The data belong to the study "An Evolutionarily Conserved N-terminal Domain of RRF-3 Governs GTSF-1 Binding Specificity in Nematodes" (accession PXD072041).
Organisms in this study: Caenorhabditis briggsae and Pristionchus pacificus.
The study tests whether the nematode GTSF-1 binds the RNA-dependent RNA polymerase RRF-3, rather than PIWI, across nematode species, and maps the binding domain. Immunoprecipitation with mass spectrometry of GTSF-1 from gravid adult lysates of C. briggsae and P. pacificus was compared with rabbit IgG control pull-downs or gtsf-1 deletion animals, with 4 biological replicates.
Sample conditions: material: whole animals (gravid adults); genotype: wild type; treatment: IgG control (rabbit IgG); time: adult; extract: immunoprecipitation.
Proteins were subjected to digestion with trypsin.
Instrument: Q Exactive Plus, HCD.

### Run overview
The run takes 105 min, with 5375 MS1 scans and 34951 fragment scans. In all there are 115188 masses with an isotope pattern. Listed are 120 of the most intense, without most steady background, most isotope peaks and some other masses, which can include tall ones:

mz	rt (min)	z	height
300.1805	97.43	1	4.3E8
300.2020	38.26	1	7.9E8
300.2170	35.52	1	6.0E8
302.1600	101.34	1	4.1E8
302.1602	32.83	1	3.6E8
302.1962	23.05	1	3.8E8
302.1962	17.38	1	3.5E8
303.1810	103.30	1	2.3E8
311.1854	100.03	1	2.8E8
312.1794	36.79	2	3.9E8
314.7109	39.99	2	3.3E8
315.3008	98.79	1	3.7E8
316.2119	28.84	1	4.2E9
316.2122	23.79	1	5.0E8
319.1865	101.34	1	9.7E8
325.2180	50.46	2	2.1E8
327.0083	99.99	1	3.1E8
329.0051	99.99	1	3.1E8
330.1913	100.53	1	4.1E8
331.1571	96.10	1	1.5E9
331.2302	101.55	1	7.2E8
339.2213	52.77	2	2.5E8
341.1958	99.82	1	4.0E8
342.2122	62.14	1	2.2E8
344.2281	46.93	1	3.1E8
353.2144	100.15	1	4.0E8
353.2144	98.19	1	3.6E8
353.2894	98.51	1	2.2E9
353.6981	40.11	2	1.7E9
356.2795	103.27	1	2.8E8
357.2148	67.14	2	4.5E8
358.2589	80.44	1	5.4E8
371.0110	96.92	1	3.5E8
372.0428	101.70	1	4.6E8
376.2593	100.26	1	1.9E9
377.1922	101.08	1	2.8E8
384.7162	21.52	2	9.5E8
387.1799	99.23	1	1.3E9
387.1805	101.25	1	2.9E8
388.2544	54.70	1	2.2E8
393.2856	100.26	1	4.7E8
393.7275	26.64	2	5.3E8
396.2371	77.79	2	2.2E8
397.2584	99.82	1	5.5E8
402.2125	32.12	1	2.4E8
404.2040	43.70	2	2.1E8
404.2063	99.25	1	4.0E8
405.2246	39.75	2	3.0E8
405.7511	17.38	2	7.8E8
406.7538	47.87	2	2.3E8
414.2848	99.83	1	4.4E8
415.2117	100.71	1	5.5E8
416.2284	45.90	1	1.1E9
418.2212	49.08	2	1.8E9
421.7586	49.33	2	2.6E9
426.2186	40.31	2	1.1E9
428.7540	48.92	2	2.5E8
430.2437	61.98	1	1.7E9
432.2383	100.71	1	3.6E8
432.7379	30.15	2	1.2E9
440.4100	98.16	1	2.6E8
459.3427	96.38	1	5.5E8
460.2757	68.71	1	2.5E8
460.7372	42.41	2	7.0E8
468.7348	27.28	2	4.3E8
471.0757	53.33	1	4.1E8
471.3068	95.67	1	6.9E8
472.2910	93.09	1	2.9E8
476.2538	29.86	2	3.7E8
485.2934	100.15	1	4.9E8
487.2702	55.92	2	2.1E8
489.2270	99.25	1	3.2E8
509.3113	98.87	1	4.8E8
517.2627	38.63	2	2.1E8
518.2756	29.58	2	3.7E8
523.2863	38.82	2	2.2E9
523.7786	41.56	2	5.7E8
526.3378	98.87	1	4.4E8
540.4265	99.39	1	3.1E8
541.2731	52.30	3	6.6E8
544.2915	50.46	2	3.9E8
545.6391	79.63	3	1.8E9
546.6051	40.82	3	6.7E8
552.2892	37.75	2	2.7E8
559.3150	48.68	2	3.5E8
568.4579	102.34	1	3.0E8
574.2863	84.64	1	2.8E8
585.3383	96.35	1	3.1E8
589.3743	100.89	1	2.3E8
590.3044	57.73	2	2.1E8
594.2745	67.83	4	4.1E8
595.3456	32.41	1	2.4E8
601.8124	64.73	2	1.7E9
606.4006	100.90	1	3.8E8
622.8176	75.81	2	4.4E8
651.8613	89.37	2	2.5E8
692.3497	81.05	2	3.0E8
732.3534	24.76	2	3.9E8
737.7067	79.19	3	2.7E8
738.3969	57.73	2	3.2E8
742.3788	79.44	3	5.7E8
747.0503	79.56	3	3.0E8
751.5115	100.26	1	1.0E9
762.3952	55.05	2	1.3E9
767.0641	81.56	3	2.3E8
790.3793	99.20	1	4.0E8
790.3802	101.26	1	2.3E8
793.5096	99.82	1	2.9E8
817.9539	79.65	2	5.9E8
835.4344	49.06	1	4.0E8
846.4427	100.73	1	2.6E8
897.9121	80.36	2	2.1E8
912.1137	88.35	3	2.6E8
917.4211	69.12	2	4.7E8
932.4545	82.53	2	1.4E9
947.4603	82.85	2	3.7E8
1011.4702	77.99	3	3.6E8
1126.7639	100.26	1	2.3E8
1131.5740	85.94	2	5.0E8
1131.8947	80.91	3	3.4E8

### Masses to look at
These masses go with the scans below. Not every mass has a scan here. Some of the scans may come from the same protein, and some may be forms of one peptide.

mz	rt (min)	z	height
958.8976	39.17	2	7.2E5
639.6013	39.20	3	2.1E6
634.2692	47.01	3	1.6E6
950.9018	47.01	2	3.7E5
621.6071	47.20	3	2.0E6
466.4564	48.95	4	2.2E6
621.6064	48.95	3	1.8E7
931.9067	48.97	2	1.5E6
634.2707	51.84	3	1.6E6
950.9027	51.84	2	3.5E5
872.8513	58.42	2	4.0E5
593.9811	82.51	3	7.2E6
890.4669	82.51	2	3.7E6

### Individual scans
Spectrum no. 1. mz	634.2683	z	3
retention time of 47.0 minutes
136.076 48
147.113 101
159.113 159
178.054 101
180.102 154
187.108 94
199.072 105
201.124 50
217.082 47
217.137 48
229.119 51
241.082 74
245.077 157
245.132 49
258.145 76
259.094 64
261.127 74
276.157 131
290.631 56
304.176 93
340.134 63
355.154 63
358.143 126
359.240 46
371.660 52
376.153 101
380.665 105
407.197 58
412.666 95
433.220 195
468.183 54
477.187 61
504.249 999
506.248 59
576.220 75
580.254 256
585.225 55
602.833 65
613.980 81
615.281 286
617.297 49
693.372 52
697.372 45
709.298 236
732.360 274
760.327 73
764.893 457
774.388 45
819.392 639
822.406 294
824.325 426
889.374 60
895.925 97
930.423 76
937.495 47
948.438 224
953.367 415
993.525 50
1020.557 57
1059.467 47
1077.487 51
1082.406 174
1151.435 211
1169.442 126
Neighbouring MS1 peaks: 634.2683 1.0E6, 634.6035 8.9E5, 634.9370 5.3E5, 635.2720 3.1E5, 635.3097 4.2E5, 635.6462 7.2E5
Top hit: RFEM[+15.9949]EDEESVEPMEK
Match probability: 0.99
Source protein: Uncharacterized protein (WBGene00277695, A0A2A6BJQ7, Pristionchus pacificus)
Fragment matches:
* 147.11 = y1
* 159.11 = int SV-28
* 187.11 = int SV
* 199.07 = int ES-18
* 201.12 = int VE-28
* 217.08 = int ES
* 229.12 = int VE
* 241.08 = int EE-18
* 245.08 = int ED
* 258.15 = y2-18
* 259.09 = int EE
* 276.16 = y2
* 290.63 = b4^2
* 304.18 = b2
* 340.13 = int EPM-18
* 355.15 = b5^2
* 358.14 = int EPM
* 407.20 = y3
* 412.67 = b6^2
* 433.22 = b3
* 468.18 = b7-18^2
* 477.19 = b7^2
* 504.25 = y4
* 576.22 = b9-18^2
* 580.25 = b4
* 585.23 = b9^2
* 615.28 = y5-18
* 709.30 = b5
* 732.36 = y6
* 760.33 = b6-64
* 819.39 = y7
* 824.33 = b6
* 889.37 = b7-64
* 930.42 = y8-18
* 948.44 = y8
* 953.37 = b7
* 1059.47 = y9-18
* 1077.49 = y9
* 1082.41 = b8
* 1151.44 = b9-18
* 1169.44 = b9

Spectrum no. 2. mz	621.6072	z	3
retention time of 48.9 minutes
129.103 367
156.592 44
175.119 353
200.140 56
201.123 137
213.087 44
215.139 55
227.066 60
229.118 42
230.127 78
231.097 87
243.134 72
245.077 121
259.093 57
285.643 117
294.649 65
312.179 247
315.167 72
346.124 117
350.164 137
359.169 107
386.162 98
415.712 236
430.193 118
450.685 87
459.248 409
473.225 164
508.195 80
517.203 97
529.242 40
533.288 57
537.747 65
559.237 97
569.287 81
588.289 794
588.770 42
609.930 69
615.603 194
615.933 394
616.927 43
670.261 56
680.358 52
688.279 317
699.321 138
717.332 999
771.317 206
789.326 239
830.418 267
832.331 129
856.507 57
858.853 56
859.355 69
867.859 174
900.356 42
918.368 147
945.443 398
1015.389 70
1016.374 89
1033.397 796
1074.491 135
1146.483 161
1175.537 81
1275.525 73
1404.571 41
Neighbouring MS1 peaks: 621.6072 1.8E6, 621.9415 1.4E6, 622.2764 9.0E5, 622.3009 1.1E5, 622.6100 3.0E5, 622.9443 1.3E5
Top hit: KADDEETEDIEEFHR
Match probability: 0.50
Not ruled out: KADDEETEDLEEFHR (confidence 0.50)
The I/L forms fit the peaks equally well.
Source protein: Uncharacterized protein (WBGene00277695, A0A2A6BJQ7, Pristionchus pacificus)
Fragment matches for the first candidate:
* 156.59 = y2^2
* 175.12 = y1
* 200.14 = b2
* 201.12 = int DI-28
* 213.09 = int ET-18
* 215.14 = int IE-28
* 227.07 = int DE-18
* 229.12 = int DI
* 230.13 = y3^2
* 231.10 = int ET
* 243.13 = int IE
* 245.08 = int DE
* 259.09 = int EE
* 285.64 = y4-18^2
* 294.65 = y4^2
* 312.18 = y2
* 315.17 = b3
* 346.12 = int TED
* 350.16 = y5-18^2
* 359.17 = y5^2
* 386.16 = b7-18^2
* 415.71 = y6^2
* 430.19 = b4
* 450.69 = b8-18^2
* 459.25 = y3
* 473.23 = y7^2
* 508.20 = b9-18^2
* 517.20 = b9^2
* 537.75 = y8^2
* 559.24 = b5
* 588.29 = y4
* 615.60 = precursor-18^3
* 615.93 = precursor-17^3
* 688.28 = b6
* 699.32 = y5-18
* 717.33 = y5
* 771.32 = b7-18
* 789.33 = b7
* 830.42 = y6
* 858.85 = y14-18^2
* 859.36 = y14-18^2 M+1
* 867.86 = y14^2
* 900.36 = b8-18
* 918.37 = b8
* 945.44 = y7
* 1015.39 = b9-18
* 1016.37 = b9-17
* 1033.40 = b9
* 1074.49 = y8
* 1146.48 = b10
* 1175.54 = y9
* 1275.53 = b11
* 1404.57 = b12

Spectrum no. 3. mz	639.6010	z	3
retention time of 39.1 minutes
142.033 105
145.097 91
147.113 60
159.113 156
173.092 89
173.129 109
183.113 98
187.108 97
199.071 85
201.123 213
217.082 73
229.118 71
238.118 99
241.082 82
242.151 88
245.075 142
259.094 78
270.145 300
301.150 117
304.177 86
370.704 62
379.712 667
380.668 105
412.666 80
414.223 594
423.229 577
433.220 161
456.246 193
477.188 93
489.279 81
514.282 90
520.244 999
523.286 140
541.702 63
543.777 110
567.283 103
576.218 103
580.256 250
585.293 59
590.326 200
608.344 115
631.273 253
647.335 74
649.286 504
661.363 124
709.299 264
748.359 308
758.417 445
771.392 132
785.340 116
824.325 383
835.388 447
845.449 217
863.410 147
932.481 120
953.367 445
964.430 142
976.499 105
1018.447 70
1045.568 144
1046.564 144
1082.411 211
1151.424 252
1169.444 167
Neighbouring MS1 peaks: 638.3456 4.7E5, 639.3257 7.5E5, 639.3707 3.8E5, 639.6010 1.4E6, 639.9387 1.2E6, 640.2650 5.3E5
Relative to scan 1, the neutral mass is about 16.00 Da heavier. Shared peaks include that scan's b5, b6, b6^2, b7, b7^2, b8, b9 and y1. Shifted by that mass: scan 1's y4 to 520.24, y6 to 748.36, y7 to 835.39, y8 to 964.43.
Top hit: RFEM[+15.9949]EDEESVEPM[+15.9949]EK
Match probability: 0.99
Source protein: Uncharacterized protein (WBGene00277695, A0A2A6BJQ7, Pristionchus pacificus)
Fragment matches:
* 147.11 = y1
* 159.11 = int SV-28
* 187.11 = int SV
* 199.07 = int ES-18
* 201.12 = int VE-28
* 217.08 = int ES
* 229.12 = int VE
* 241.08 = int EE-18
* 245.08 = int ED
* 259.09 = int EE
* 304.18 = b2
* 412.67 = b6^2
* 433.22 = b3
* 456.25 = y4-64
* 477.19 = b7^2
* 520.24 = y4
* 576.22 = b9-18^2
* 580.26 = b4
* 585.29 = y5-64
* 631.27 = y5-18
* 649.29 = y5
* 709.30 = b5
* 748.36 = y6
* 771.39 = y7-64
* 824.33 = b6
* 835.39 = y7
* 953.37 = b7
* 964.43 = y8
* 1082.41 = b8
* 1151.42 = b9-18
* 1169.44 = b9

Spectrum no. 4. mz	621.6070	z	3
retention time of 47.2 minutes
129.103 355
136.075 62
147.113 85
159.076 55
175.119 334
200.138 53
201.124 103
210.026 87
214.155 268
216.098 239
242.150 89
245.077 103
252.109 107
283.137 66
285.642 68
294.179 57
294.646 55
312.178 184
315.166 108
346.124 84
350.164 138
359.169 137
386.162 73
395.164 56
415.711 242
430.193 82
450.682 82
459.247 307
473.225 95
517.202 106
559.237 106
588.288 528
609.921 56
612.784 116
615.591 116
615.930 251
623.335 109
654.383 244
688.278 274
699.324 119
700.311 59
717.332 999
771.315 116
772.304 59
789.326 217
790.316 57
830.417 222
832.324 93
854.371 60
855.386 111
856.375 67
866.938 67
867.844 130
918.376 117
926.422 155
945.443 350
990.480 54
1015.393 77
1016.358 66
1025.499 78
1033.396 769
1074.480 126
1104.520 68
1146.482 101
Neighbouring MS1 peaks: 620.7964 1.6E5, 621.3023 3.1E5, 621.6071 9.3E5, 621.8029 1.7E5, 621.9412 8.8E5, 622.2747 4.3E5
Top hit: KADDEETEDIEEFHR
Match probability: 0.50
Not ruled out: KADDEETEDLEEFHR (confidence 0.50)
The I/L forms fit the peaks equally well.
Source protein: Uncharacterized protein (WBGene00277695, A0A2A6BJQ7, Pristionchus pacificus)
Fragment matches for the first candidate:
* 175.12 = y1
* 200.14 = b2
* 245.08 = int DE
* 285.64 = y4-18^2
* 294.65 = y4^2
* 312.18 = y2
* 315.17 = b3
* 346.12 = int TED
* 350.16 = y5-18^2
* 359.17 = y5^2
* 386.16 = b7-18^2
* 395.16 = b7^2
* 415.71 = y6^2
* 430.19 = b4
* 450.68 = b8-18^2
* 459.25 = y3
* 473.23 = y7^2
* 517.20 = b9^2
* 559.24 = b5
* 588.29 = y4
* 615.93 = precursor-17^3
* 688.28 = b6
* 699.32 = y5-18
* 700.31 = y5-17
* 717.33 = y5
* 771.32 = b7-18
* 772.30 = b7-17
* 789.33 = b7
* 830.42 = y6
* 918.38 = b8
* 945.44 = y7
* 1015.39 = b9-18
* 1033.40 = b9
* 1074.48 = y8
* 1146.48 = b10

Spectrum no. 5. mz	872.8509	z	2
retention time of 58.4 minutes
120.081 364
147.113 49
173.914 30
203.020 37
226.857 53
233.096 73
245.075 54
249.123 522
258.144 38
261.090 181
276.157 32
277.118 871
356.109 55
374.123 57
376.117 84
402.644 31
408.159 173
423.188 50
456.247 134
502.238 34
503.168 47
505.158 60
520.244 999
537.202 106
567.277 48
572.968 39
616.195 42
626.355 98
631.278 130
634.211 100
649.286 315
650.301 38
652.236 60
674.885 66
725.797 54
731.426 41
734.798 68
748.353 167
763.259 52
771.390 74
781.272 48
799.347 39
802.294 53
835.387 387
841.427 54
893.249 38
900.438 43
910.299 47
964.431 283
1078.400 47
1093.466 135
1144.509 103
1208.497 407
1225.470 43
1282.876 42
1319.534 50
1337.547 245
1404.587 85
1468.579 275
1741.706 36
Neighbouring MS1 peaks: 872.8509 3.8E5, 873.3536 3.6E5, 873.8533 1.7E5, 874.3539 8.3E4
Against scan 1, this peptide measures about 156.10 Da lighter. Shared peaks include that scan's y1 and y2. Moved by the same mass: scan 1's b3 to 277.12 (b2 here).
Top hit: FEMEDEESVEPM[+15.9949]EK
Match probability: 0.99
Source protein: Uncharacterized protein (WBGene00277695, A0A2A6BJQ7, Pristionchus pacificus)
Fragment matches:
* 120.08 = imm(F)
* 147.11 = y1
* 233.10 = int EM-28
* 245.08 = int ED
* 249.12 = a2
* 258.14 = y2-18
* 261.09 = int EM
* 276.16 = y2
* 277.12 = b2
* 356.11 = int EDE-18
* 374.12 = int EDE
* 376.12 = int MED
* 408.16 = b3
* 423.19 = y3
* 456.25 = y4-64
* 502.24 = y4-18
* 505.16 = int EMED
* 520.24 = y4
* 537.20 = b4
* 631.28 = y5-18
* 634.21 = b5-18
* 649.29 = y5
* 652.24 = b5
* 725.80 = y12-18^2
* 734.80 = y12^2
* 748.35 = y6
* 763.26 = b6-18
* 771.39 = y7-64
* 781.27 = b6
* 835.39 = y7
* 900.44 = y8-64
* 910.30 = b7
* 964.43 = y8
* 1078.40 = b9-18
* 1093.47 = y9
* 1144.51 = y10-64
* 1208.50 = y10
* 1225.47 = b10
* 1319.53 = y11-18
* 1337.55 = y11
* 1404.59 = y12-64
* 1468.58 = y12

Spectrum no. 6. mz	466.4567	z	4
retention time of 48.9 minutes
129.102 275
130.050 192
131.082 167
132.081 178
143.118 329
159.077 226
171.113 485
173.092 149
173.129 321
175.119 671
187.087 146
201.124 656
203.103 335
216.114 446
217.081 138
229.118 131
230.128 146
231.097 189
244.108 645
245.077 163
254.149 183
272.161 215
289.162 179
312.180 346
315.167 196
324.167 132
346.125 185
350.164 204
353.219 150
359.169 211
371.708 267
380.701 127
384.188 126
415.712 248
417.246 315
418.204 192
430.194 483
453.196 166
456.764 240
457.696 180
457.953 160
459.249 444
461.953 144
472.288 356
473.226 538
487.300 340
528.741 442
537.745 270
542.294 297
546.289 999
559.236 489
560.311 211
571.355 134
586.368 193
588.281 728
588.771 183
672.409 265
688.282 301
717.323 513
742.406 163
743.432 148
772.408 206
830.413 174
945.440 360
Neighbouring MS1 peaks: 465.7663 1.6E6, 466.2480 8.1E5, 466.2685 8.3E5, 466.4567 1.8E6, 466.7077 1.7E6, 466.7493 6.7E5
Top hit: KADDEETEDIEEFHR
Match probability: 0.50
Not ruled out: KADDEETEDLEEFHR (confidence 0.50)
The I/L forms fit the peaks equally well.
Source protein: Uncharacterized protein (WBGene00277695, A0A2A6BJQ7, Pristionchus pacificus)
Fragment matches for the first candidate:
* 175.12 = y1
* 230.13 = y3^2
* 312.18 = y2
* 315.17 = b3
* 346.13 = int TED
* 350.16 = y5-18^2
* 359.17 = y5^2
* 415.71 = y6^2
* 430.19 = b4
* 459.25 = y3
* 461.95 = precursor-18^4
* 473.23 = y7^2
* 528.74 = y8-18^2
* 537.75 = y8^2
* 559.24 = b5
* 588.28 = y4
* 688.28 = b6
* 717.32 = y5
* 830.41 = y6
* 945.44 = y7

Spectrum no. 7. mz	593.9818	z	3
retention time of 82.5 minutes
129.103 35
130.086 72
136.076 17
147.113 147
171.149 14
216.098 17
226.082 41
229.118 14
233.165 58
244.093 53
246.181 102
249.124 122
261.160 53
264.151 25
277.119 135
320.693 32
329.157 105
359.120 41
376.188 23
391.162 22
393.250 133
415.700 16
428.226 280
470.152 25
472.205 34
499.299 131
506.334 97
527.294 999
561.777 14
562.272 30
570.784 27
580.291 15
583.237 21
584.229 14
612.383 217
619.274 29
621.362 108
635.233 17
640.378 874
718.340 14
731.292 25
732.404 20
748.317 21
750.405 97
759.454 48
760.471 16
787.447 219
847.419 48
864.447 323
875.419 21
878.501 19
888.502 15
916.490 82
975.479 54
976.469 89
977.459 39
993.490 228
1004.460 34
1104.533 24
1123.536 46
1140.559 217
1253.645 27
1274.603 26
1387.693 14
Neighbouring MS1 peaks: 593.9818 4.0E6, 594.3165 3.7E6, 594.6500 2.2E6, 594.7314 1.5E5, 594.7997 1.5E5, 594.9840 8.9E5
Top hit: RGDVVIFENEDLFVK
Match probability: 0.99
Source protein: Uncharacterized protein (WBGene00277695, A0A2A6BJQ7, Pristionchus pacificus)
Fragment matches:
* 129.10 = y1-18
* 130.09 = y1-17
* 147.11 = y1
* 216.10 = int EN-28
* 226.08 = int EN-18
* 229.12 = int DL
* 233.17 = int IF-28
* 244.09 = int EN
* 246.18 = y2
* 249.12 = int FE-28
* 261.16 = int IF
* 264.15 = b5^2
* 277.12 = int FE
* 320.69 = b6^2
* 329.16 = b3
* 359.12 = int NED
* 376.19 = int DLF
* 391.16 = int FEN
* 393.25 = y3
* 428.23 = b4
* 472.21 = int NEDL
* 499.30 = a5
* 506.33 = y4
* 527.29 = b5
* 561.78 = y9-18^2
* 562.27 = y9-17^2
* 570.78 = y9^2
* 580.29 = b10^2
* 612.38 = a6
* 621.36 = y5
* 640.38 = b6
* 750.41 = y6
* 759.45 = a7
* 787.45 = b7
* 847.42 = y7-17
* 864.45 = y7
* 916.49 = b8
* 975.48 = y8-18
* 976.47 = y8-17
* 993.49 = y8
* 1123.54 = y9-17
* 1140.56 = y9
* 1253.65 = y10
* 1274.60 = b11
* 1387.69 = b12

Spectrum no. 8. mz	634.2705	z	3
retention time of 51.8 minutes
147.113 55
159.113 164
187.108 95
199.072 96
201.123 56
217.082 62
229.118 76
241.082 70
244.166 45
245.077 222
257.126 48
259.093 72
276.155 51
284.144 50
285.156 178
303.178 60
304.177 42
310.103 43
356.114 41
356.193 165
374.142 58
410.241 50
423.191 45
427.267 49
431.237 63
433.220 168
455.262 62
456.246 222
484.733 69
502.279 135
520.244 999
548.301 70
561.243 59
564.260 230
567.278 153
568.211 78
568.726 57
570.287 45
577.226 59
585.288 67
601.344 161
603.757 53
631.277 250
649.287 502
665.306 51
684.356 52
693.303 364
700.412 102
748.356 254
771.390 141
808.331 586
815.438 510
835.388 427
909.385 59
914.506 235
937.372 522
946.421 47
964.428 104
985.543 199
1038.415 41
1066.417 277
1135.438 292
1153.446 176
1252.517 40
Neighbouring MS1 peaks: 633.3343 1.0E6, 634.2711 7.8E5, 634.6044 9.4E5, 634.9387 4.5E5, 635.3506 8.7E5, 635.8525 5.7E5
Same precursor as scan 1, but 5 min later. A modification may sit on another residue here, which would move the fragments between the two sites. Shared peaks include scan 1's b2, b3, y1 and y2.
Top hit: RFEMEDEESVEPM[+15.9949]EK
Match probability: 0.99
Source protein: Uncharacterized protein (WBGene00277695, A0A2A6BJQ7, Pristionchus pacificus)
Fragment matches:
* 147.11 = y1
* 159.11 = int SV-28
* 187.11 = int SV
* 199.07 = int ES-18
* 201.12 = int VE-28
* 217.08 = int ES
* 229.12 = int VE
* 241.08 = int EE-18
* 245.08 = int ED
* 259.09 = int EE
* 276.16 = y2
* 304.18 = b2
* 423.19 = y3
* 433.22 = b3
* 456.25 = y4-64
* 520.24 = y4
* 564.26 = b4
* 577.23 = b9^2
* 585.29 = y5-64
* 631.28 = y5-18
* 649.29 = y5
* 665.31 = a5
* 684.36 = y6-64
* 693.30 = b5
* 748.36 = y6
* 771.39 = y7-64
* 808.33 = b6
* 835.39 = y7
* 937.37 = b7
* 946.42 = y8-18
* 964.43 = y8
* 1038.42 = a8
* 1066.42 = b8
* 1135.44 = b9-18
* 1153.45 = b9
* 1252.52 = b10

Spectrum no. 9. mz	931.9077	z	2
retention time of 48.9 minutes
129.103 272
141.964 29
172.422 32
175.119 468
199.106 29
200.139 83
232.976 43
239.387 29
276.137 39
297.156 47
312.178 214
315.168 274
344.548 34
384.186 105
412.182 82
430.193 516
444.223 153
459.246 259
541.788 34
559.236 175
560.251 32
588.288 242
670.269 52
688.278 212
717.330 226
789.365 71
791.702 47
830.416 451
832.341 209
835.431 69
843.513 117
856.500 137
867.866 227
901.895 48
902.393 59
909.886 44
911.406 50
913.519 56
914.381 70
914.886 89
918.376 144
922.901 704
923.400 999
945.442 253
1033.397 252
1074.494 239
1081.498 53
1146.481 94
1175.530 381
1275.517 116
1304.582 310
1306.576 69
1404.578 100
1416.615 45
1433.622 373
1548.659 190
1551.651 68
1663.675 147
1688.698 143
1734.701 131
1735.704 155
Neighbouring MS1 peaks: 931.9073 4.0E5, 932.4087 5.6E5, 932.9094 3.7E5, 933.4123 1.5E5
Top hit: KADDEETEDIEEFHR
Match probability: 0.50
Not ruled out: KADDEETEDLEEFHR (confidence 0.50)
The I/L forms fit the peaks equally well.
Source protein: Uncharacterized protein (WBGene00277695, A0A2A6BJQ7, Pristionchus pacificus)
Fragment matches for the first candidate:
* 175.12 = y1
* 200.14 = b2
* 297.16 = b3-18
* 312.18 = y2
* 315.17 = b3
* 412.18 = b4-18
* 430.19 = b4
* 459.25 = y3
* 559.24 = b5
* 588.29 = y4
* 670.27 = b6-18
* 688.28 = b6
* 717.33 = y5
* 830.42 = y6
* 832.34 = y13^2
* 867.87 = y14^2
* 918.38 = b8
* 922.90 = precursor-18^2
* 923.40 = precursor-17^2
* 945.44 = y7
* 1033.40 = b9
* 1074.49 = y8
* 1146.48 = b10
* 1175.53 = y9
* 1275.52 = b11
* 1304.58 = y10
* 1404.58 = b12
* 1433.62 = y11
* 1548.66 = y12
* 1551.65 = b13
* 1663.68 = y13
* 1688.70 = b14
* 1734.70 = y14
* 1735.70 = y14 M+1

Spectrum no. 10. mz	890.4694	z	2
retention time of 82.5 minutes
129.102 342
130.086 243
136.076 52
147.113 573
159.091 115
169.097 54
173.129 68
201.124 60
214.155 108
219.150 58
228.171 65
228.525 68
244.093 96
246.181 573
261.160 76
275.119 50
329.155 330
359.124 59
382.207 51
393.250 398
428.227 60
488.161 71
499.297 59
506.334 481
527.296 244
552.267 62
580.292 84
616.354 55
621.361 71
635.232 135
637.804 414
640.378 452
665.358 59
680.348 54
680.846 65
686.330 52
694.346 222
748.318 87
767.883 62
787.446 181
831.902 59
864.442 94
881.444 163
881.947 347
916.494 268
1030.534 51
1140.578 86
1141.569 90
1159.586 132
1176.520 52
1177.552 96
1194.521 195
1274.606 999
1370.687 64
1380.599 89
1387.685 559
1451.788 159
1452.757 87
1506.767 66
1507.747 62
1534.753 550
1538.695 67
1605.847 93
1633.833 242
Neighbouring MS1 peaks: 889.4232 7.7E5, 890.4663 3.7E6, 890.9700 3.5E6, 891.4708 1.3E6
Same neutral mass as scan 7, at another charge and at about the same time. The peaks in common include scan 7's b11, b12, y1, y2, y3, y4, y5 and y7.
Top hit: RGDVVIFENEDLFVK
Match probability: 0.99
Source protein: Uncharacterized protein (WBGene00277695, A0A2A6BJQ7, Pristionchus pacificus)
Fragment matches:
* 129.10 = y1-18
* 130.09 = y1-17
* 147.11 = y1
* 228.17 = y2-18
* 244.09 = int EN
* 246.18 = y2
* 261.16 = int IF
* 329.16 = b3
* 393.25 = y3
* 428.23 = b4
* 488.16 = int ENED
* 499.30 = a5
* 506.33 = y4
* 527.30 = b5
* 580.29 = b10^2
* 621.36 = y5
* 637.80 = b11^2
* 640.38 = b6
* 694.35 = b12^2
* 767.88 = b13^2
* 787.45 = b7
* 864.44 = y7
* 881.95 = precursor-17^2
* 916.49 = b8
* 1030.53 = b9
* 1141.57 = b10-18
* 1159.59 = b10
* 1274.61 = b11
* 1387.69 = b12
* 1451.79 = y12
* 1506.77 = a13
* 1534.75 = b13
* 1633.83 = b14

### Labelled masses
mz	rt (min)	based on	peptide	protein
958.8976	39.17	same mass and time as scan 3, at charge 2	RFEM[+15.9949]EDEESVEPM[+15.9949]EK	Uncharacterized protein (A0A2A6BJQ7)
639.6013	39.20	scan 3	RFEM[+15.9949]EDEESVEPM[+15.9949]EK	Uncharacterized protein (A0A2A6BJQ7)
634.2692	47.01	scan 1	RFEM[+15.9949]EDEESVEPMEK	Uncharacterized protein (A0A2A6BJQ7)
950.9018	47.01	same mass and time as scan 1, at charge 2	RFEM[+15.9949]EDEESVEPMEK	Uncharacterized protein (A0A2A6BJQ7)
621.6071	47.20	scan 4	KADDEETEDIEEFHR (I or L uncertain)	Uncharacterized protein (A0A2A6BJQ7)
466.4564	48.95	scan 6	KADDEETEDIEEFHR (I or L uncertain)	Uncharacterized protein (A0A2A6BJQ7)
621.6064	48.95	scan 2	KADDEETEDIEEFHR (I or L uncertain)	Uncharacterized protein (A0A2A6BJQ7)
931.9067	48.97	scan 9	KADDEETEDIEEFHR (I or L uncertain)	Uncharacterized protein (A0A2A6BJQ7)
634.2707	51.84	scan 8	RFEMEDEESVEPM[+15.9949]EK	Uncharacterized protein (A0A2A6BJQ7)
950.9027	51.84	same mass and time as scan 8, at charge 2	RFEMEDEESVEPM[+15.9949]EK	Uncharacterized protein (A0A2A6BJQ7)
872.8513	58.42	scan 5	FEMEDEESVEPM[+15.9949]EK	Uncharacterized protein (A0A2A6BJQ7)
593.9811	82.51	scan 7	RGDVVIFENEDLFVK	Uncharacterized protein (A0A2A6BJQ7)
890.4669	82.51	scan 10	RGDVVIFENEDLFVK	Uncharacterized protein (A0A2A6BJQ7)

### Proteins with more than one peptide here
- Scans 1, 2, 3, 4, 5, 6, 7, 8, 9 and 10: 4 peptides of Uncharacterized protein (WBGene00277695, A0A2A6BJQ7, Pristionchus pacificus). These scans cover residues 1448-1462, 1497-1511 and 1564-1578 of its 1660 residues.